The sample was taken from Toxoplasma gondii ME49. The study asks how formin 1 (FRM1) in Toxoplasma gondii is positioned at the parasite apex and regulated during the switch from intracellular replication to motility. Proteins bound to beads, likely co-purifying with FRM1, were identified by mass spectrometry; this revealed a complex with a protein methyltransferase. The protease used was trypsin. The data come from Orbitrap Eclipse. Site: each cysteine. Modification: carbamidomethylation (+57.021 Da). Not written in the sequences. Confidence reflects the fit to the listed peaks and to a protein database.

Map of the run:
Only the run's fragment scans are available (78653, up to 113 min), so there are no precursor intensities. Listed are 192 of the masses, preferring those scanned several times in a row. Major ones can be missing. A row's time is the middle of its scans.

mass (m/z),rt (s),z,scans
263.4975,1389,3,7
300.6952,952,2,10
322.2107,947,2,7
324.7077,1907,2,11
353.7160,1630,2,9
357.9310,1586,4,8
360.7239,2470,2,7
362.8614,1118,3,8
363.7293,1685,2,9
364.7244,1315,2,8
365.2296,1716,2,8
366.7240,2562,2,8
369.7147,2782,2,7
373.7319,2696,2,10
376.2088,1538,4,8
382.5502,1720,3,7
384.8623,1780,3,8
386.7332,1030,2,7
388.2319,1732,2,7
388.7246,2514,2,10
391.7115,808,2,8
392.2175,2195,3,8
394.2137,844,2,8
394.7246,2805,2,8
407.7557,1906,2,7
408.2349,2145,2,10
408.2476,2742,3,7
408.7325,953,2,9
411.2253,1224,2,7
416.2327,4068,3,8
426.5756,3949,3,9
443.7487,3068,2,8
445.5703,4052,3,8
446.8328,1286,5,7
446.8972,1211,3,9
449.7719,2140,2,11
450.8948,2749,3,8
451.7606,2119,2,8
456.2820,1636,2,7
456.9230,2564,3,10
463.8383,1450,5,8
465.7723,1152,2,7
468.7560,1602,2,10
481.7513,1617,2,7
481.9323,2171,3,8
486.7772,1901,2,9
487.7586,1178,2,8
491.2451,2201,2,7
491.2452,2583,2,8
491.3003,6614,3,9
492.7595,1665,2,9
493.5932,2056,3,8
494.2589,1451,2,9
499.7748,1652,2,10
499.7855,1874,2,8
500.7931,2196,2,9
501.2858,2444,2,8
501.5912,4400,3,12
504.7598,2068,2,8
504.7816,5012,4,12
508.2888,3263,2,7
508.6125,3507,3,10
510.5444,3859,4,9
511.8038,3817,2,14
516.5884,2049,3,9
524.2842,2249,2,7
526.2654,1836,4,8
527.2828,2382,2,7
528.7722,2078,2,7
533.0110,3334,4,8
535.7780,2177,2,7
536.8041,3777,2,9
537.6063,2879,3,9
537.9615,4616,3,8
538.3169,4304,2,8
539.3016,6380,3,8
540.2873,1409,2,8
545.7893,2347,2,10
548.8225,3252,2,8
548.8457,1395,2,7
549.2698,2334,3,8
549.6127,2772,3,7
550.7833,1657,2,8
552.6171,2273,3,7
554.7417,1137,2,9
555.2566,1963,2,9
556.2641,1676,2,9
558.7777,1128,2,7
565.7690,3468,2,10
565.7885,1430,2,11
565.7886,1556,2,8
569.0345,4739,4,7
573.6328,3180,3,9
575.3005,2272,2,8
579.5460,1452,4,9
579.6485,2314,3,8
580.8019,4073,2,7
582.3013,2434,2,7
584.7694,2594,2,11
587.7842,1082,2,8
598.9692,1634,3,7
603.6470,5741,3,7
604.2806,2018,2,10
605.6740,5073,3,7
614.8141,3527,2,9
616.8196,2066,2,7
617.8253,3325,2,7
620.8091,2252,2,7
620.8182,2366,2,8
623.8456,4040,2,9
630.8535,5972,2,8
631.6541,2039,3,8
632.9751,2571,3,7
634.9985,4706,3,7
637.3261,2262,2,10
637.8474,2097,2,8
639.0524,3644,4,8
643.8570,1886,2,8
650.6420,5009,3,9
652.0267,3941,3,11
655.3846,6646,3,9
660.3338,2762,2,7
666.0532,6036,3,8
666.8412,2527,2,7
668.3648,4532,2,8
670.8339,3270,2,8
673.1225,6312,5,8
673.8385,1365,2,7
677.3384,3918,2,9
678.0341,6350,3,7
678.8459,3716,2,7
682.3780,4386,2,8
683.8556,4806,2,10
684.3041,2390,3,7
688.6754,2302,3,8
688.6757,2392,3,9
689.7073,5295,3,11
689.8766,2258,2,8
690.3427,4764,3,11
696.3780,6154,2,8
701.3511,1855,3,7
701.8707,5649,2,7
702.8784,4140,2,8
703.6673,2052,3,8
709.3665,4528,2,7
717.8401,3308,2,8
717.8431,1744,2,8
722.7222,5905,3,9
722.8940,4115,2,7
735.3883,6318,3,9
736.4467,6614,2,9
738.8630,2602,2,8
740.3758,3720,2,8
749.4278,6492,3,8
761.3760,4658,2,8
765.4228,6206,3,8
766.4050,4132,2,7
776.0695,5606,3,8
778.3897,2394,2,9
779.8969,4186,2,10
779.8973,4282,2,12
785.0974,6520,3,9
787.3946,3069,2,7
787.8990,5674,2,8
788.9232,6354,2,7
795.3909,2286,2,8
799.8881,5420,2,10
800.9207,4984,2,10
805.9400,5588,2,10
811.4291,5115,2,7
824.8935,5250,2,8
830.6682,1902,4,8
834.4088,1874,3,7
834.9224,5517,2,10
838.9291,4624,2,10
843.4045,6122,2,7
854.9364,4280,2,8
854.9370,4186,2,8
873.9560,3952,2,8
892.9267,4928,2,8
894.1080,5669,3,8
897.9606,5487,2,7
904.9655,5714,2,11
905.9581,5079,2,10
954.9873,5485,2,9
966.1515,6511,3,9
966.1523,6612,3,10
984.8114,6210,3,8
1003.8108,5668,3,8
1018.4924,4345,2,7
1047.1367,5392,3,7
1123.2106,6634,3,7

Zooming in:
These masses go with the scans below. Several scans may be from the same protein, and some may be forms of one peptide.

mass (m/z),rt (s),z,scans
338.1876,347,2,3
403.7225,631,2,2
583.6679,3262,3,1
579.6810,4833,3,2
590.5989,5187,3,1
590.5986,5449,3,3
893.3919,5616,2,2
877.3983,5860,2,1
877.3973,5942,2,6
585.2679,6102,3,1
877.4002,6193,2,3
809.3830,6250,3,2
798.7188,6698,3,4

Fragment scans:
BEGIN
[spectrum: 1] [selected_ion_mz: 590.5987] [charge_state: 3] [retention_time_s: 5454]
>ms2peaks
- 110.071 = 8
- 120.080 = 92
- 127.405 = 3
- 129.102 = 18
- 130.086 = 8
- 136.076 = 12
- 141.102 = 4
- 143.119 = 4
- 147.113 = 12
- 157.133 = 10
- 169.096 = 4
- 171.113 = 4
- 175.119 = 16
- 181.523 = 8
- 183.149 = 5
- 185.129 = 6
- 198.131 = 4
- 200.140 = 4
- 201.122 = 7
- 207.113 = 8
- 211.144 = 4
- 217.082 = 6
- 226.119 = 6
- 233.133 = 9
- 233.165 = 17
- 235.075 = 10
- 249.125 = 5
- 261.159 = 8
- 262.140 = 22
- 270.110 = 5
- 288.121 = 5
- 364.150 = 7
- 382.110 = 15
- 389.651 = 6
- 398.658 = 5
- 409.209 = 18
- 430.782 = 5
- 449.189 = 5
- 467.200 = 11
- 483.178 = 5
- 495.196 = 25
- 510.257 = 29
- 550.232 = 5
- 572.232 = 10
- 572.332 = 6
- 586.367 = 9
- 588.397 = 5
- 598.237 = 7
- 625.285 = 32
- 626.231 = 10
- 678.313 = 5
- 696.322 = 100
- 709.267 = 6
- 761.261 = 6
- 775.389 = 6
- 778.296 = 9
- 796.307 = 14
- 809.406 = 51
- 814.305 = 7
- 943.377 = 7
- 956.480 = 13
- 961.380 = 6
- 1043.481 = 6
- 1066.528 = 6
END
Peak labels: {"y1": 147.113, "y2": 262.140, "y3": 409.209, "y4": 510.257, "y5": 625.285, "y6": 696.322, "y7": 809.406, "y8": 956.480, "b2": 235.075, "b3": 382.110, "b4": 495.196, "b5": 626.231, "b8": 961.380, "y1-H2O": 129.102, "y1-NH3": 130.086, "y6-H2O": 678.313, "b6-H2O": 709.267, "b7-H2O": 796.307, "b8-H2O": 943.377, "a4": 467.200, "a5": 598.237, "int(IA-CO)": 157.133, "int(IA)": 185.129, "int(DT)": 217.082, "int(FI-CO)": 233.165, "int(TF)": 249.125, "int(FI)": 261.159, "int(ADT-H2O)": 270.110, "int(ADT)": 288.121, "int(DTF)": 364.150, "imm. F": 120.080}
Possible peptides: {"SM(ox)M(ox)IMTSFIADTFDK": 0.99}
From: Histone H2B (TGME49_305160, A0A125YHE2)

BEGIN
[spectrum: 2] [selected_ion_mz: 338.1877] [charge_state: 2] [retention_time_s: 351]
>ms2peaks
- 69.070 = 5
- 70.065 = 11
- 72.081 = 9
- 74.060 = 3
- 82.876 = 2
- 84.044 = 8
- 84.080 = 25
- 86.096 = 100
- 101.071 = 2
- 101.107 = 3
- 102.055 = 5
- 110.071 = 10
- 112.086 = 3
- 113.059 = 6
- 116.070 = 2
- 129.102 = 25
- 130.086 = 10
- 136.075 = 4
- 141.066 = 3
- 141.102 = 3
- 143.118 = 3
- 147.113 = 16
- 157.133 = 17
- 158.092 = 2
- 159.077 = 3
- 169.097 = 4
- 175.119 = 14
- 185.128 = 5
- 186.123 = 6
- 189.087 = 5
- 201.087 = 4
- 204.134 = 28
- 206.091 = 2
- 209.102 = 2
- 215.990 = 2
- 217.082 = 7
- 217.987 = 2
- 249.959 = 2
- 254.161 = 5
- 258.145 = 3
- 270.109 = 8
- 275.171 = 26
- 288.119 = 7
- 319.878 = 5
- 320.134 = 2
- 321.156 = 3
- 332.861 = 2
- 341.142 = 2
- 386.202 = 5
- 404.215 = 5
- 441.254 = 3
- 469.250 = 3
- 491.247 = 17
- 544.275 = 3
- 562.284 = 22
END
Peak labels: {"y1": 147.113, "y2": 204.134, "y3": 275.171, "y4": 404.215, "y5": 491.247, "y6": 562.284, "b2": 185.128, "y1-H2O": 129.102, "y1-NH3": 130.086, "y2-H2O": 186.123, "y3-NH3": 258.145, "y4-H2O": 386.202, "y6-H2O": 544.275, "a2": 157.133, "int(AS-H2O)": 141.066, "int(AS)": 159.077, "int(SE-CO)": 189.087, "int(EA)": 201.087, "int(SE)": 217.082, "int(ASE-H2O)": 270.109, "int(ASE)": 288.119, "imm. E-H2O": 84.044, "imm. K-NH3": 84.080, "imm. L/I": 86.096, "imm. K": 101.107, "imm. E": 102.055}
Possible peptides: {"IASEAGK": 0.99}
From: Histone H2B (TGME49_305160, A0A125YHE2)

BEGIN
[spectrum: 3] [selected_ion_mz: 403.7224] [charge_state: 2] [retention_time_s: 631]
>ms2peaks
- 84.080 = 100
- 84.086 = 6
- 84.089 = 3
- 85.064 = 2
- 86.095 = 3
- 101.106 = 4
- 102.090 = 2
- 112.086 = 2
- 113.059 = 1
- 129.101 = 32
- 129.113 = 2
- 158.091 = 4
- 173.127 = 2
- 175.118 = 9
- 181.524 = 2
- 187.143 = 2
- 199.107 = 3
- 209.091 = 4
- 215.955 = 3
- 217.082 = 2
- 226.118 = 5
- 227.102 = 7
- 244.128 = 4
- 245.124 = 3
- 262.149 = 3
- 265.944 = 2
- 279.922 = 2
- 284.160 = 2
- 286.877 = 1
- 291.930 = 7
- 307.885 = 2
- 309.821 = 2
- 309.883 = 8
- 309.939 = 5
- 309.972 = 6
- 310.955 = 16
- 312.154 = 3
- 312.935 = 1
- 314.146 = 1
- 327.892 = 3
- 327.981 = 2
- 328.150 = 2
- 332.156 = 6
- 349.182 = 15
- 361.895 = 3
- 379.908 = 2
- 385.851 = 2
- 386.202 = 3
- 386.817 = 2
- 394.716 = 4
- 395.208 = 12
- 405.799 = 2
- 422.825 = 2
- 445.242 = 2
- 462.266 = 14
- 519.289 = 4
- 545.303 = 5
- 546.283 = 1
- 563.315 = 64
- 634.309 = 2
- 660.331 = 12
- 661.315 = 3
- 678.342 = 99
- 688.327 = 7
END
Peak labels: {"y1": 175.118, "y2": 262.149, "y3": 349.182, "y4": 462.266, "y5": 563.315, "y6": 678.342, "b2": 244.128, "y1-NH3": 158.091, "y2-NH3": 245.124, "y3-NH3": 332.156, "y4-NH3": 445.242, "y5-NH3": 546.283, "y6-H2O": 660.331, "y6-NH3": 661.315, "b2-H2O": 226.118, "b2-NH3": 227.102, "b3-NH3": 328.150, "a1": 101.106, "p-H2O++": 394.716, "p-NH3++": 395.208, "int(DT)": 217.082, "imm. K-NH3": 84.080, "imm. L/I": 86.095, "imm. R-NH3": 112.086, "imm. R": 129.113}
Possible peptides: {"KDTLSSR": 0.99}
From: Histone H2B (TGME49_305160, A0A125YHE2)

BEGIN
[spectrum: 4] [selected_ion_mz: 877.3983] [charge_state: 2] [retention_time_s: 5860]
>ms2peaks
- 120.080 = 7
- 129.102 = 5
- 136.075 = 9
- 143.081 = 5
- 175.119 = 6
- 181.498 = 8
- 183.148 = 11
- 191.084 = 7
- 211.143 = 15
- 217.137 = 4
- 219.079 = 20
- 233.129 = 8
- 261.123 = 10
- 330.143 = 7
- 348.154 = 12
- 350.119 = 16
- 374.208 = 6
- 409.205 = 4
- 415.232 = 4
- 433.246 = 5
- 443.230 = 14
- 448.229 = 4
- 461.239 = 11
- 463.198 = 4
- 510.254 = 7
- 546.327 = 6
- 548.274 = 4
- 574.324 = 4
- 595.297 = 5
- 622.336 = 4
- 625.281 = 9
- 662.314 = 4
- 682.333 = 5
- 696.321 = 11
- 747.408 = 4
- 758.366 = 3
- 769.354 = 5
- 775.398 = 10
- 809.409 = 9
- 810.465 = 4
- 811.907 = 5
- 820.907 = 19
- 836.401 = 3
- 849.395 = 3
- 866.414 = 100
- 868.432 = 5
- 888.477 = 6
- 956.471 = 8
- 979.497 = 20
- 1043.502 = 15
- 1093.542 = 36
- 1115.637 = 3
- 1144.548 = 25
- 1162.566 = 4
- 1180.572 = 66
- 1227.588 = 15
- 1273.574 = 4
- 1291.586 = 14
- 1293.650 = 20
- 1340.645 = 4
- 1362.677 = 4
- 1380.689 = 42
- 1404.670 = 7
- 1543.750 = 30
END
Compared with scan 1, this peptide measures about 15.99 Da lighter. Shared peaks include scan 1's y3, y4, y5, y6, y7 and y8. Moved by the same mass: that scan's b2 to 219.079.
Peak labels: {"y3": 409.205, "y4": 510.254, "y5": 625.281, "y6": 696.321, "y7": 809.409, "y8": 956.471, "y9": 1043.502, "y10": 1144.548, "y11": 1291.586, "y12": 1404.670, "b2": 219.079, "b3": 350.119, "y1-H2O": 129.102, "y11-CH4SO": 1227.588, "y11-H2O": 1273.574, "a2": 191.084, "imm. F": 120.080}
Possible peptides: {"SMMIM(ox)TSFIADTFDK": 0.99}
From: Histone H2B (TGME49_305160, A0A125YHE2)

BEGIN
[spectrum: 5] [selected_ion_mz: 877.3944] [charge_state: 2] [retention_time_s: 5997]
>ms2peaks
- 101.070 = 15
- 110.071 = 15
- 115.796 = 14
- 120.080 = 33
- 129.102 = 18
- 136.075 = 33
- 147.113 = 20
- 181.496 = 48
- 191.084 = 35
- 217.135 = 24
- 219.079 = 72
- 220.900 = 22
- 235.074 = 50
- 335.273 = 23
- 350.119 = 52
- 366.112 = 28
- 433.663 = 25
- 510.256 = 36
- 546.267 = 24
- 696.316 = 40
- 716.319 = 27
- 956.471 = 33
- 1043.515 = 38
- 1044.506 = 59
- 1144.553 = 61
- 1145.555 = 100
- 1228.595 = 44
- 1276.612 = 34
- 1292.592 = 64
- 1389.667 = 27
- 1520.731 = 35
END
Same precursor as scan 4, but 2 min later. The peaks in common include that scan's b2, b3, y4, y6, y8, y9 and y10.
Peak labels: {"y1": 147.113, "y4": 510.256, "y6": 696.316, "y8": 956.471, "y9": 1043.515, "y10": 1144.553, "b2": 219.079, "b3": 350.119, "y1-H2O": 129.102, "a2": 191.084, "imm. F": 120.080}
Possible peptides: {"SMMIM(ox)TSFIADTFDK": 0.90}
From: Histone H2B (TGME49_305160, A0A125YHE2)

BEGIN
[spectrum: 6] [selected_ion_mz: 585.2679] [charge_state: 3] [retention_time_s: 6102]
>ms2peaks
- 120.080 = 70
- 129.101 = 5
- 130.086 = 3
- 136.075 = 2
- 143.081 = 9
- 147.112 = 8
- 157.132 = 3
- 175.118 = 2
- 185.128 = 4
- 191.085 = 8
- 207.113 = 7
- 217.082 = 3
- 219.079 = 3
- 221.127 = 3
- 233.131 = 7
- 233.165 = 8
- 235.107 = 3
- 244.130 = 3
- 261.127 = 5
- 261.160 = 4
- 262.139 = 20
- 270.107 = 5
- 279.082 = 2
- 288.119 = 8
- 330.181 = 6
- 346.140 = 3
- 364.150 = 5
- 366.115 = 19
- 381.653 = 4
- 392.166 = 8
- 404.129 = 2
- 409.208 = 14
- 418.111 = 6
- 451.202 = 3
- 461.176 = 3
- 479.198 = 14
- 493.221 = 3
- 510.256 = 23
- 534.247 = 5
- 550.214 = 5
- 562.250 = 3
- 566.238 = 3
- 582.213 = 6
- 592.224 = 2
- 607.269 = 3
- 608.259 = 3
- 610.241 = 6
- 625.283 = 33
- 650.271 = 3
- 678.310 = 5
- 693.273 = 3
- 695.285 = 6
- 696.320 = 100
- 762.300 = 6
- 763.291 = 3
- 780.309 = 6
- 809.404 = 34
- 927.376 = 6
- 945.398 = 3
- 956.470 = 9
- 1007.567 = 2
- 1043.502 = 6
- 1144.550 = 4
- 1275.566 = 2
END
The same neutral mass as scan 4, in a different charge state, but 4 min later. A modification may sit on another residue here, which would move the fragments between the two sites. Shared peaks include scan 4's y3, y4, y5, y6, y7, y8, y9 and y10.
Peak labels: {"y1": 147.112, "y2": 262.139, "y3": 409.208, "y4": 510.256, "y5": 625.283, "y6": 696.320, "y7": 809.404, "y8": 956.470, "y9": 1043.502, "y10": 1144.550, "b2": 219.079, "b3": 366.115, "b4": 479.198, "b5": 610.241, "y1-H2O": 129.101, "y1-NH3": 130.086, "y2-H2O": 244.130, "y5-H2O": 607.269, "y5-NH3": 608.259, "y6-H2O": 678.310, "b5-H2O": 592.224, "b6-H2O": 693.273, "b7-H2O": 780.309, "b8-H2O": 927.376, "a2": 191.085, "a4": 451.202, "int(IA-CO)": 157.132, "int(IA)": 185.128, "int(SF-CO)": 207.113, "int(DT)": 217.082, "int(M(ox)I-CO)": 233.131, "int(FI-CO)": 233.165, "int(SF)": 235.107, "int(M(ox)I)": 261.127, "int(FI)": 261.160, "int(ADT-H2O)": 270.107, "int(MM(ox))": 279.082, "int(ADT)": 288.119, "int(DTF-H2O)": 346.140, "int(DTF)": 364.150, "int(MM(ox)I)": 392.166, "imm. F": 120.080}
Possible peptides: {"SMM(ox)IMTSFIADTFDK": 0.95}
From: Histone H2B (TGME49_305160, A0A125YHE2)

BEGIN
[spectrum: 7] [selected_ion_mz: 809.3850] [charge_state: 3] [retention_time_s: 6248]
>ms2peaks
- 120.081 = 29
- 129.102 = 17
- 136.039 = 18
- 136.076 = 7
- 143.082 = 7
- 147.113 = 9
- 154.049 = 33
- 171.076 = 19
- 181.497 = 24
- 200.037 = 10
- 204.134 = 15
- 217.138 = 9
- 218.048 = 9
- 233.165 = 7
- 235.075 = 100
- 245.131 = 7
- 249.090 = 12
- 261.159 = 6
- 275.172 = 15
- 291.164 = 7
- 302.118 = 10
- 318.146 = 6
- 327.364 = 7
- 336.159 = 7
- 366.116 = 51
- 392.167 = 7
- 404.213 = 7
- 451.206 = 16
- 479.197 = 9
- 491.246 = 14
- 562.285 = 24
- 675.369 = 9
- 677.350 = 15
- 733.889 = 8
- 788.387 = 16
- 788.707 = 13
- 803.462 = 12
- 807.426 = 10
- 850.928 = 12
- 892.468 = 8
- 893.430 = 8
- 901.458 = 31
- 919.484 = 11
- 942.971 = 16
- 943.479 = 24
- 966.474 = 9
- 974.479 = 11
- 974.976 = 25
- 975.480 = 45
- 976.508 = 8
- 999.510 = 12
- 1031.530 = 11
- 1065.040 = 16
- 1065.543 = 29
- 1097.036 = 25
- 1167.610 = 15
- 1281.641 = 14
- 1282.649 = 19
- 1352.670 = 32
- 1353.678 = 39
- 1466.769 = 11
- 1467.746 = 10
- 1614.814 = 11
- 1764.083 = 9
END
Relative to scan 1, this peptide measures about 656.36 Da heavier. The peaks in common include scan 1's b2 and y1. Moved by the same mass: that scan's y5 to 1281.641 (y12 here), y6 to 1352.670 (y13 here).
Peak labels: {"y1": 147.113, "y2": 204.134, "y3": 275.172, "y4": 404.213, "y5": 491.246, "y6": 562.285, "y7": 675.369, "y8": 803.462, "y12": 1281.641, "y13": 1352.670, "y18++": 974.479, "b2": 235.075, "b3": 366.116, "b4": 479.197, "y1-H2O": 129.102, "y9-NH3": 901.458, "b2-CH4SO": 171.076, "b3-CH4SO": 302.118, "a4": 451.206, "int(M(ox)MI)": 392.167, "imm. F": 120.081, "y18++ M+1": 974.976, "y18++ M+2": 975.480, "y12 M+1": 1282.649, "y13 M+1": 1353.678}
Possible peptides: {"SM(ox)MIM(ox)TSFIADTFDKIASEAGK": 0.98}
From: Histone H2B (TGME49_305160, A0A125YHE2)

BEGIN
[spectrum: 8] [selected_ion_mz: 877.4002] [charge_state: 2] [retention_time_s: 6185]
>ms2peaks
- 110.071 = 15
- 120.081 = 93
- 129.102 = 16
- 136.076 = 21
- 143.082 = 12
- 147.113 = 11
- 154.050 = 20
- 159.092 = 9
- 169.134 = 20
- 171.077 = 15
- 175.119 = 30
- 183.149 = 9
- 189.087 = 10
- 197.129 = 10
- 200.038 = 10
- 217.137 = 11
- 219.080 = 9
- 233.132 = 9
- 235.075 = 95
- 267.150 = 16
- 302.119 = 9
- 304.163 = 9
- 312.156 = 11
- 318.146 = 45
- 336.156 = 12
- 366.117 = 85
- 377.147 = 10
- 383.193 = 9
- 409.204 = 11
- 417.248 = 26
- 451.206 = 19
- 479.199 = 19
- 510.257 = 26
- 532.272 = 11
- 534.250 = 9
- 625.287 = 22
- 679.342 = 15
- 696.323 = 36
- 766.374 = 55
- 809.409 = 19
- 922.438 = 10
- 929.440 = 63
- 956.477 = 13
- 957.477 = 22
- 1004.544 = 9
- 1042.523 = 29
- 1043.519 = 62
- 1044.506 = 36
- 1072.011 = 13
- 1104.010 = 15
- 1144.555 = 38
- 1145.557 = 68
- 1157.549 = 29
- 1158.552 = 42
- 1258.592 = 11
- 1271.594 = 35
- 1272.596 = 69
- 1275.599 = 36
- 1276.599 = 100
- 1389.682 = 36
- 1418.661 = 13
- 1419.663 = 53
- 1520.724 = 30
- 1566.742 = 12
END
Same precursor as scan 4, but 5 min later. A modification may sit on another residue here, which would move the fragments between the two sites. Shared peaks include that scan's y4, y5, y6, y7, y8, y9 and y10.
Peak labels: {"y1": 147.113, "y4": 510.257, "y5": 625.287, "y6": 696.323, "y7": 809.409, "y8": 956.477, "y9": 1043.519, "y10": 1144.555, "y11": 1275.599, "b2": 235.075, "b3": 366.117, "b4": 479.199, "y1-H2O": 129.102, "b2-CH4SO": 171.077, "b3-CH4SO": 302.119, "a4": 451.206, "int(TSF-H2O)": 318.146, "int(TSF)": 336.156, "imm. F": 120.081}
Possible peptides: {"SM(ox)MIMTSFIADTFDK": 0.90, "SMM(ox)IMTSFIADTFDK": 0.10}
The doubt is over which residue is modified.
From: Histone H2B (TGME49_305160, A0A125YHE2)

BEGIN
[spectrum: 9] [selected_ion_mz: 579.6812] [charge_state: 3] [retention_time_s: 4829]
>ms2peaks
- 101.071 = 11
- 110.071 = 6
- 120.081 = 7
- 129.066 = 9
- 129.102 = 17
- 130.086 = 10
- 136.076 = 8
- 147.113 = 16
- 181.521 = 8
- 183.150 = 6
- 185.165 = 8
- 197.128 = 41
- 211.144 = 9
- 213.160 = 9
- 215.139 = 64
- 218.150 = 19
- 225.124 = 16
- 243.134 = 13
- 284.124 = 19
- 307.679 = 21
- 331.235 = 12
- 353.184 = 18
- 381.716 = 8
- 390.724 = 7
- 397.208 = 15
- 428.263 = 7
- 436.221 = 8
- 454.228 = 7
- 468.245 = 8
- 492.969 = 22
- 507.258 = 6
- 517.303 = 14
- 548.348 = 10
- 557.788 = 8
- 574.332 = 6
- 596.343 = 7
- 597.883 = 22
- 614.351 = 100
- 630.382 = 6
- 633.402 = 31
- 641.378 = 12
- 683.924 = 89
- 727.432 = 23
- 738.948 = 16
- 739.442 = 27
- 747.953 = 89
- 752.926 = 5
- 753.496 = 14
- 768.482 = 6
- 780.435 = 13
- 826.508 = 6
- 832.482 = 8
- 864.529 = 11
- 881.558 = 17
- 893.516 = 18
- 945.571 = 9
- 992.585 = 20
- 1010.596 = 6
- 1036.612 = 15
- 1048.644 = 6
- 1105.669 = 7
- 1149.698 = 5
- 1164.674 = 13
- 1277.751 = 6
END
Peak labels: {"y1": 147.113, "y2": 218.150, "y3": 331.235, "y5": 517.303, "y6": 614.351, "y6++": 307.679, "y7": 727.432, "y8": 826.508, "y10++": 548.348, "y11++": 597.883, "y12++": 633.402, "y13++": 683.924, "y14++": 747.953, "b2": 243.134, "b9": 1010.596, "b12": 1277.751, "y1-H2O": 129.102, "y1-NH3": 130.086, "y6-H2O": 596.343, "y14-H2O++": 738.948, "y14-NH3++": 739.442, "b2-H2O": 225.124, "b3-H2O": 353.184, "b4-H2O": 454.228, "b7-H2O": 780.435, "b7-H2O++": 390.724, "b8-H2O": 893.516, "b9-H2O": 992.585, "b10-H2O": 1105.669, "b12-H2O++": 630.382, "a2": 215.139, "int(LP-CO)": 183.150, "int(LV-CO)": 185.165, "int(LP)": 211.144, "int(LV)": 213.160, "int(PGE)": 284.124, "int(LPGE)": 397.208, "int(TAVR)": 428.263, "int(PGELA)": 468.245, "imm. Q": 101.071}
Possible peptides: {"EIQTAVRLVLPGELAK": 0.99}
From: Histone H2B (TGME49_305160, A0A125YHE2)

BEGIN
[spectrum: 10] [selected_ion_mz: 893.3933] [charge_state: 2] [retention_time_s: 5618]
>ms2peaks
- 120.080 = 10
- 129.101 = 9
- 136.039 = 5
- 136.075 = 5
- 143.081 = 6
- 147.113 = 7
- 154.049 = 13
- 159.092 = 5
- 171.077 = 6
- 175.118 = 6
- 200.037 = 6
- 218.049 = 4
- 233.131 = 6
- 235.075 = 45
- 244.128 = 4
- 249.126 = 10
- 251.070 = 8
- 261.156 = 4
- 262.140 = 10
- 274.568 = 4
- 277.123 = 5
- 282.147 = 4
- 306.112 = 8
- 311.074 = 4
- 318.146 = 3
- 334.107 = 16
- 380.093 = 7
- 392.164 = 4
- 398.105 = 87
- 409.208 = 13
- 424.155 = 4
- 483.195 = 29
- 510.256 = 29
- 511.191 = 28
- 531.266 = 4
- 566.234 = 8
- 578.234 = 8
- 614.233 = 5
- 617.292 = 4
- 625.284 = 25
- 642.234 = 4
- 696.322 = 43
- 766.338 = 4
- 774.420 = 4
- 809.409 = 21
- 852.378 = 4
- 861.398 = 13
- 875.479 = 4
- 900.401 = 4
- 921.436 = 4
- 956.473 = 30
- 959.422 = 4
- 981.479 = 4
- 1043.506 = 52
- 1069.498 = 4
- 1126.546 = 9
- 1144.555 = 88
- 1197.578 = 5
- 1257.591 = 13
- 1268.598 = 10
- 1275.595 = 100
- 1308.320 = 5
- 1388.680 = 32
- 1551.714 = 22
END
Compared with scan 1, this peptide measures about 16.00 Da heavier. The peaks in common include that scan's y1, y2, y3, y4, y5, y6, y7 and y8. Shifted by that mass: scan 1's b3 to 398.105, b4 to 511.191, b5 to 642.234.
Peak labels: {"y1": 147.113, "y2": 262.140, "y3": 409.208, "y4": 510.256, "y5": 625.284, "y6": 696.322, "y7": 809.409, "y8": 956.473, "y9": 1043.506, "y10": 1144.555, "y11": 1275.595, "y12": 1388.680, "y13": 1551.714, "b2": 235.075, "b3": 398.105, "b4": 511.191, "b5": 642.234, "y1-H2O": 129.101, "y2-H2O": 244.128, "y10-H2O": 1126.546, "y11-H2O": 1257.591, "b2-CH4SO": 171.077, "b3-CH4SO": 334.107, "b3-H2O": 380.093, "b5-CH4SO": 578.234, "a4": 483.195, "a5": 614.233, "p-CH4SO++": 861.398, "int(TF)": 249.126, "int(M(diox)I)": 277.123, "int(M(ox)M(diox))": 311.074, "int(M(ox)M(diox)I)": 424.155, "imm. F": 120.080}
Possible peptides: {"SM(ox)M(diox)IMTSFIADTFDK": 0.90}
From: Histone H2B (TGME49_305160, A0A125YHE2)

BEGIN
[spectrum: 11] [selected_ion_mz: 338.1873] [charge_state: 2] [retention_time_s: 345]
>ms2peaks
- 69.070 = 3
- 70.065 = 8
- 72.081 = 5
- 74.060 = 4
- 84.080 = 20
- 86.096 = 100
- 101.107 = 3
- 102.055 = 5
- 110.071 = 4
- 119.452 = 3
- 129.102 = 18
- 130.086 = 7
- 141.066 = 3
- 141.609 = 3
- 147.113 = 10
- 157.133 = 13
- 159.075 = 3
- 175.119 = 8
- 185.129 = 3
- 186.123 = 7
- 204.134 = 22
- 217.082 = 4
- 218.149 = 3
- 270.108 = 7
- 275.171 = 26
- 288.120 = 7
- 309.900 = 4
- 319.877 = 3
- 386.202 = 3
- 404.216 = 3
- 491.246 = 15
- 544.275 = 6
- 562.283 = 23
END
The same precursor as scan 2 and at about the same time. Shared peaks include scan 2's b2, y1, y2, y3, y4, y5 and y6.
Peak labels: {"y1": 147.113, "y2": 204.134, "y3": 275.171, "y4": 404.216, "y5": 491.246, "y6": 562.283, "b2": 185.129, "y1-H2O": 129.102, "y1-NH3": 130.086, "y2-H2O": 186.123, "y4-H2O": 386.202, "y6-H2O": 544.275, "a2": 157.133, "int(AS-H2O)": 141.066, "int(AS)": 159.075, "int(SE)": 217.082, "int(ASE-H2O)": 270.108, "int(ASE)": 288.120, "imm. K-NH3": 84.080, "imm. L/I": 86.096, "imm. K": 101.107, "imm. E": 102.055}
Possible peptides: {"IASEAGK": 0.99}
From: Histone H2B (TGME49_305160, A0A125YHE2)

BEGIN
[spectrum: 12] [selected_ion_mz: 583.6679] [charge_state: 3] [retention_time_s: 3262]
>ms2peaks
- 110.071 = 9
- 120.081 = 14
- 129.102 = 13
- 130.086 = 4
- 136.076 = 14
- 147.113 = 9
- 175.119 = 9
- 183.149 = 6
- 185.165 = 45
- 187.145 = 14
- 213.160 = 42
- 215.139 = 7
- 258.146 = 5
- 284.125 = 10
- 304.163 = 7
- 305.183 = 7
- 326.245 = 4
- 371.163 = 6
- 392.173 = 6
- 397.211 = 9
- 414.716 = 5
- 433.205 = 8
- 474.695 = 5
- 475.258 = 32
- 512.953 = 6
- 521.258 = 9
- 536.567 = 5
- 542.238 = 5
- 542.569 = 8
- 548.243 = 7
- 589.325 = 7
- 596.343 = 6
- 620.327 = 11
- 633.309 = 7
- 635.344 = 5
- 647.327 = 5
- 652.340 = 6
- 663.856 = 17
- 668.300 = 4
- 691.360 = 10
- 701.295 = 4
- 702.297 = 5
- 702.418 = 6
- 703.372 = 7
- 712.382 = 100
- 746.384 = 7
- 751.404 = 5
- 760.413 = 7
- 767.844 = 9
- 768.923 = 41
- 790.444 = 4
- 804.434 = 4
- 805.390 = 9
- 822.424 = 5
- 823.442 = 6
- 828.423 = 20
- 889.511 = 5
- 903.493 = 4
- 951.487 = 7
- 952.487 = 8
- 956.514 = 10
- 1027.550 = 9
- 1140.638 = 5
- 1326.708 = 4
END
Peak labels: {"y1": 147.113, "y3": 305.183, "y5": 521.258, "y6": 620.327, "y7": 691.360, "y8": 828.423, "y8++": 414.716, "y9": 956.514, "y10": 1027.550, "y11": 1140.638, "y12++": 635.344, "y13": 1326.708, "y13++": 663.856, "y14++": 712.382, "y14+++": 475.258, "y15++": 768.923, "y15+++": 512.953, "b2": 213.160, "b3": 326.245, "y1-H2O": 129.102, "y1-NH3": 130.086, "y14-H2O++": 703.372, "y15-NH3++": 760.413, "a2": 185.165, "int(AVS)": 258.146, "int(PGE)": 284.125, "int(LPGE)": 397.211, "int(PGELAK)": 596.343, "imm. H": 110.071}
Possible peptides: {"LVLPGELAKHAVSEGTK": 0.99}
From: Histone H2B (TGME49_305160, A0A125YHE2)

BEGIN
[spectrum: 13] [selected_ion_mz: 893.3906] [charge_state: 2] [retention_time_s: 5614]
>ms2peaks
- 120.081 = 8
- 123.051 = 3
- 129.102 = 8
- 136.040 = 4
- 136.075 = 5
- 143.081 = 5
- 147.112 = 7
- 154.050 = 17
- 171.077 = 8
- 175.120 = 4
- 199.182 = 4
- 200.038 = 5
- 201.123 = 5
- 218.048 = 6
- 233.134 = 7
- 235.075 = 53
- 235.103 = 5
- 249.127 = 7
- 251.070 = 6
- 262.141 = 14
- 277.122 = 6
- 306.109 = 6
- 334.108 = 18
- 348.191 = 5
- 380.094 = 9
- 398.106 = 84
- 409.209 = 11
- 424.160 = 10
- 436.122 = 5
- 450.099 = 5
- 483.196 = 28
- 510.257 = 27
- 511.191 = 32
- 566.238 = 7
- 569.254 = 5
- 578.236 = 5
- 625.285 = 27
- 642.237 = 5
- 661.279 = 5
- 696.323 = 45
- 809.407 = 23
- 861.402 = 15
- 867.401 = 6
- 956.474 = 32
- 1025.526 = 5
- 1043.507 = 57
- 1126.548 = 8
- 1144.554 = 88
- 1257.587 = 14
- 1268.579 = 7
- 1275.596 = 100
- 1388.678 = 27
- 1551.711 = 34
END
The same precursor as scan 10 and at about the same time. Recurring here: that scan's y6, y7, y8, y9, y10, y11, y12 and y13.
Peak labels: {"y1": 147.112, "y2": 262.141, "y3": 409.209, "y4": 510.257, "y5": 625.285, "y6": 696.323, "y7": 809.407, "y8": 956.474, "y9": 1043.507, "y10": 1144.554, "y11": 1275.596, "y12": 1388.678, "y13": 1551.711, "b2": 235.075, "b3": 398.106, "b4": 511.191, "b5": 642.237, "y1-H2O": 129.102, "y10-H2O": 1126.548, "y11-H2O": 1257.587, "b2-CH4SO": 171.077, "b3-CH4SO": 334.108, "b3-H2O": 380.094, "b5-CH4SO": 578.236, "a4": 483.196, "int(M(diox)I-CO)": 249.127, "int(M(diox)I)": 277.122, "int(SFI)": 348.191, "int(M(ox)M(diox)I)": 424.160, "imm. F": 120.081}
Possible peptides: {"SM(ox)M(diox)IMTSFIADTFDK": 0.90}
From: Histone H2B (TGME49_305160, A0A125YHE2)

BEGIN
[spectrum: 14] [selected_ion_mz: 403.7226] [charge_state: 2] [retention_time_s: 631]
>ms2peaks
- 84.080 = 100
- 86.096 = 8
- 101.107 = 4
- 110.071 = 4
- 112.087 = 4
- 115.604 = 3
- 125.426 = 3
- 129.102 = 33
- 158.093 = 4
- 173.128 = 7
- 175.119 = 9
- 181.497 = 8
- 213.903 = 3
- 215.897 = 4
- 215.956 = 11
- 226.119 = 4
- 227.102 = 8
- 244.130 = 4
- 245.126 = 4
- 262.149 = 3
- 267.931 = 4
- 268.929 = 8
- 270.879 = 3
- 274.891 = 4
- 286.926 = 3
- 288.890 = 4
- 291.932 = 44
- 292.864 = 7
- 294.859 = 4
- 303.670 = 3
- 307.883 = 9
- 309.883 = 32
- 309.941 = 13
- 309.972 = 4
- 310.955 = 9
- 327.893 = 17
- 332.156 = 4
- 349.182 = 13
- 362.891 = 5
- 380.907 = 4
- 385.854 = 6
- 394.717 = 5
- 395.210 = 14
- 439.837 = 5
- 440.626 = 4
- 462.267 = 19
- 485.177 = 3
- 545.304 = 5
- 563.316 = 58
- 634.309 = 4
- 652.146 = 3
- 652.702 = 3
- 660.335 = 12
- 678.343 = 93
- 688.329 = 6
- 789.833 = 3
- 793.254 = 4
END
Same precursor as scan 3 and at about the same time. Recurring here: that scan's b2, y1, y2, y3, y4, y5 and y6.
Peak labels: {"y1": 175.119, "y2": 262.149, "y3": 349.182, "y4": 462.267, "y5": 563.316, "y6": 678.343, "b2": 244.130, "y1-NH3": 158.093, "y2-NH3": 245.126, "y3-NH3": 332.156, "y5-H2O": 545.304, "y6-H2O": 660.335, "b2-H2O": 226.119, "b2-NH3": 227.102, "a1": 101.107, "p-H2O++": 394.717, "p-NH3++": 395.210, "imm. K-NH3": 84.080, "imm. L/I": 86.096, "imm. R-NH3": 112.087}
Possible peptides: {"KDTLSSR": 0.99}
From: Histone H2B (TGME49_305160, A0A125YHE2)

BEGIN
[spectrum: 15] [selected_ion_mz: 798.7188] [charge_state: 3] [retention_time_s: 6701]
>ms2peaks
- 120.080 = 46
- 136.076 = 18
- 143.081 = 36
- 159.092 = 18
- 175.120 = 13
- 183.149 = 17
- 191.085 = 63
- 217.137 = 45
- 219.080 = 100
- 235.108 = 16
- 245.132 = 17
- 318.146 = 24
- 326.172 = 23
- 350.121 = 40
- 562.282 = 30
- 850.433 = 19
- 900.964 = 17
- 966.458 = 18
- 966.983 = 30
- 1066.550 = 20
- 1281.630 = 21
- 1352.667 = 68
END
Against scan 7, this peptide measures about 32.00 Da lighter. Recurring here: that scan's y6, y12 and y13.
Peak labels: {"y6": 562.282, "y12": 1281.630, "y13": 1352.667, "y16++": 850.433, "y17++": 900.964, "b2": 219.080, "b3": 350.121, "a2": 191.085, "int(MI-CO)": 217.137, "int(SF)": 235.108, "int(MI)": 245.132, "imm. F": 120.080}
Possible peptides: {"SMMIMTSFIADTFDKIASEAGK": 0.90}
From: Histone H2B (TGME49_305160, A0A125YHE2)

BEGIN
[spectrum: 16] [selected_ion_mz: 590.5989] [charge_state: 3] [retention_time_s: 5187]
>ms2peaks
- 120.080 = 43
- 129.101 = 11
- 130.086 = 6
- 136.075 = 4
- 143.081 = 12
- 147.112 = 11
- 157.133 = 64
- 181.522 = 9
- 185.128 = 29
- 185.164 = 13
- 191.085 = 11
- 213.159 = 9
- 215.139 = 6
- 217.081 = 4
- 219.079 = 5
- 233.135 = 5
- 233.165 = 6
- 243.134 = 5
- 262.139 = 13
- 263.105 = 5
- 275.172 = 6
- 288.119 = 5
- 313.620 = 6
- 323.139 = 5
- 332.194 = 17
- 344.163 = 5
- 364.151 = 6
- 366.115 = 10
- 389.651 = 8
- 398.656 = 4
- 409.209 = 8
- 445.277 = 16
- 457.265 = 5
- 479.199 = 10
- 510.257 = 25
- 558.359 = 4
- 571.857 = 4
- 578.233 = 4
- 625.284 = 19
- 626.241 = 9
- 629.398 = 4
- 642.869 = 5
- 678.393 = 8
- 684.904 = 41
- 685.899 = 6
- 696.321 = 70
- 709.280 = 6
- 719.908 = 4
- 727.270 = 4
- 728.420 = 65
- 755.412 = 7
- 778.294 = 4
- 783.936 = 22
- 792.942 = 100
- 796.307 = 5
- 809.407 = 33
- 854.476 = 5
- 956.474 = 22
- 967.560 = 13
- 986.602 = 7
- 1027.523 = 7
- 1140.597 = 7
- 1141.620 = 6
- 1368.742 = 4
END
The same precursor as scan 1, but 4 min earlier. A modification may sit on another residue here, which would move the fragments between the two sites. The peaks in common include that scan's y1, y2, y3, y4, y5, y6, y7 and y8.
Peak labels: {"y1": 147.112, "y2": 262.139, "y3": 409.209, "y4": 510.257, "y5": 625.284, "y6": 696.321, "y7": 809.407, "y8": 956.474, "b2": 219.079, "b3": 366.115, "b4": 479.199, "b5": 626.241, "y1-H2O": 129.101, "y1-NH3": 130.086, "b6-H2O": 709.280, "b7-H2O": 796.307, "a2": 191.085, "int(ADT)": 288.119, "int(DTF)": 364.151, "imm. F": 120.080}
Possible peptides: {"SMM(ox)IM(ox)TSFIADTFDK": 0.95, "SM(ox)MIM(ox)TSFIADTFDK": 0.05}
The doubt is over which residue is modified.
From: Histone H2B (TGME49_305160, A0A125YHE2)

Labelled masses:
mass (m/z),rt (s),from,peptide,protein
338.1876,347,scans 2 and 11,IASEAGK,Histone H2B (A0A125YHE2)
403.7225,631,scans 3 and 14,KDTLSSR,Histone H2B (A0A125YHE2)
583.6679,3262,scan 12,LVLPGELAKHAVSEGTK,Histone H2B (A0A125YHE2)
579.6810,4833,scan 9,EIQTAVRLVLPGELAK,Histone H2B (A0A125YHE2)
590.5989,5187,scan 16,SMM(ox)IM(ox)TSFIADTFDK (site uncertain),Histone H2B (A0A125YHE2)
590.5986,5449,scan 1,SM(ox)M(ox)IMTSFIADTFDK,Histone H2B (A0A125YHE2)
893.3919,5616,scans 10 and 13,SM(ox)M(diox)IMTSFIADTFDK,Histone H2B (A0A125YHE2)
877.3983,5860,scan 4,SMMIM(ox)TSFIADTFDK,Histone H2B (A0A125YHE2)
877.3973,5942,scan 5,SMMIM(ox)TSFIADTFDK,Histone H2B (A0A125YHE2)
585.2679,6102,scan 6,SMM(ox)IMTSFIADTFDK,Histone H2B (A0A125YHE2)
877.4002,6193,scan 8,SM(ox)MIMTSFIADTFDK (site uncertain),Histone H2B (A0A125YHE2)
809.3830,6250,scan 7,SM(ox)MIM(ox)TSFIADTFDKIASEAGK,Histone H2B (A0A125YHE2)
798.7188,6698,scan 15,SMMIMTSFIADTFDKIASEAGK,Histone H2B (A0A125YHE2)

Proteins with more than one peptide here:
- Scans 1, 2, 3, 4, 5, 6, 7, 8, 9, 10, 11, 12, 13, 14, 15 and 16: 6 peptides of Histone H2B (TGME49_305160, A0A125YHE2). These scans cover residues 50-71 and 78-108 of its 116 residues.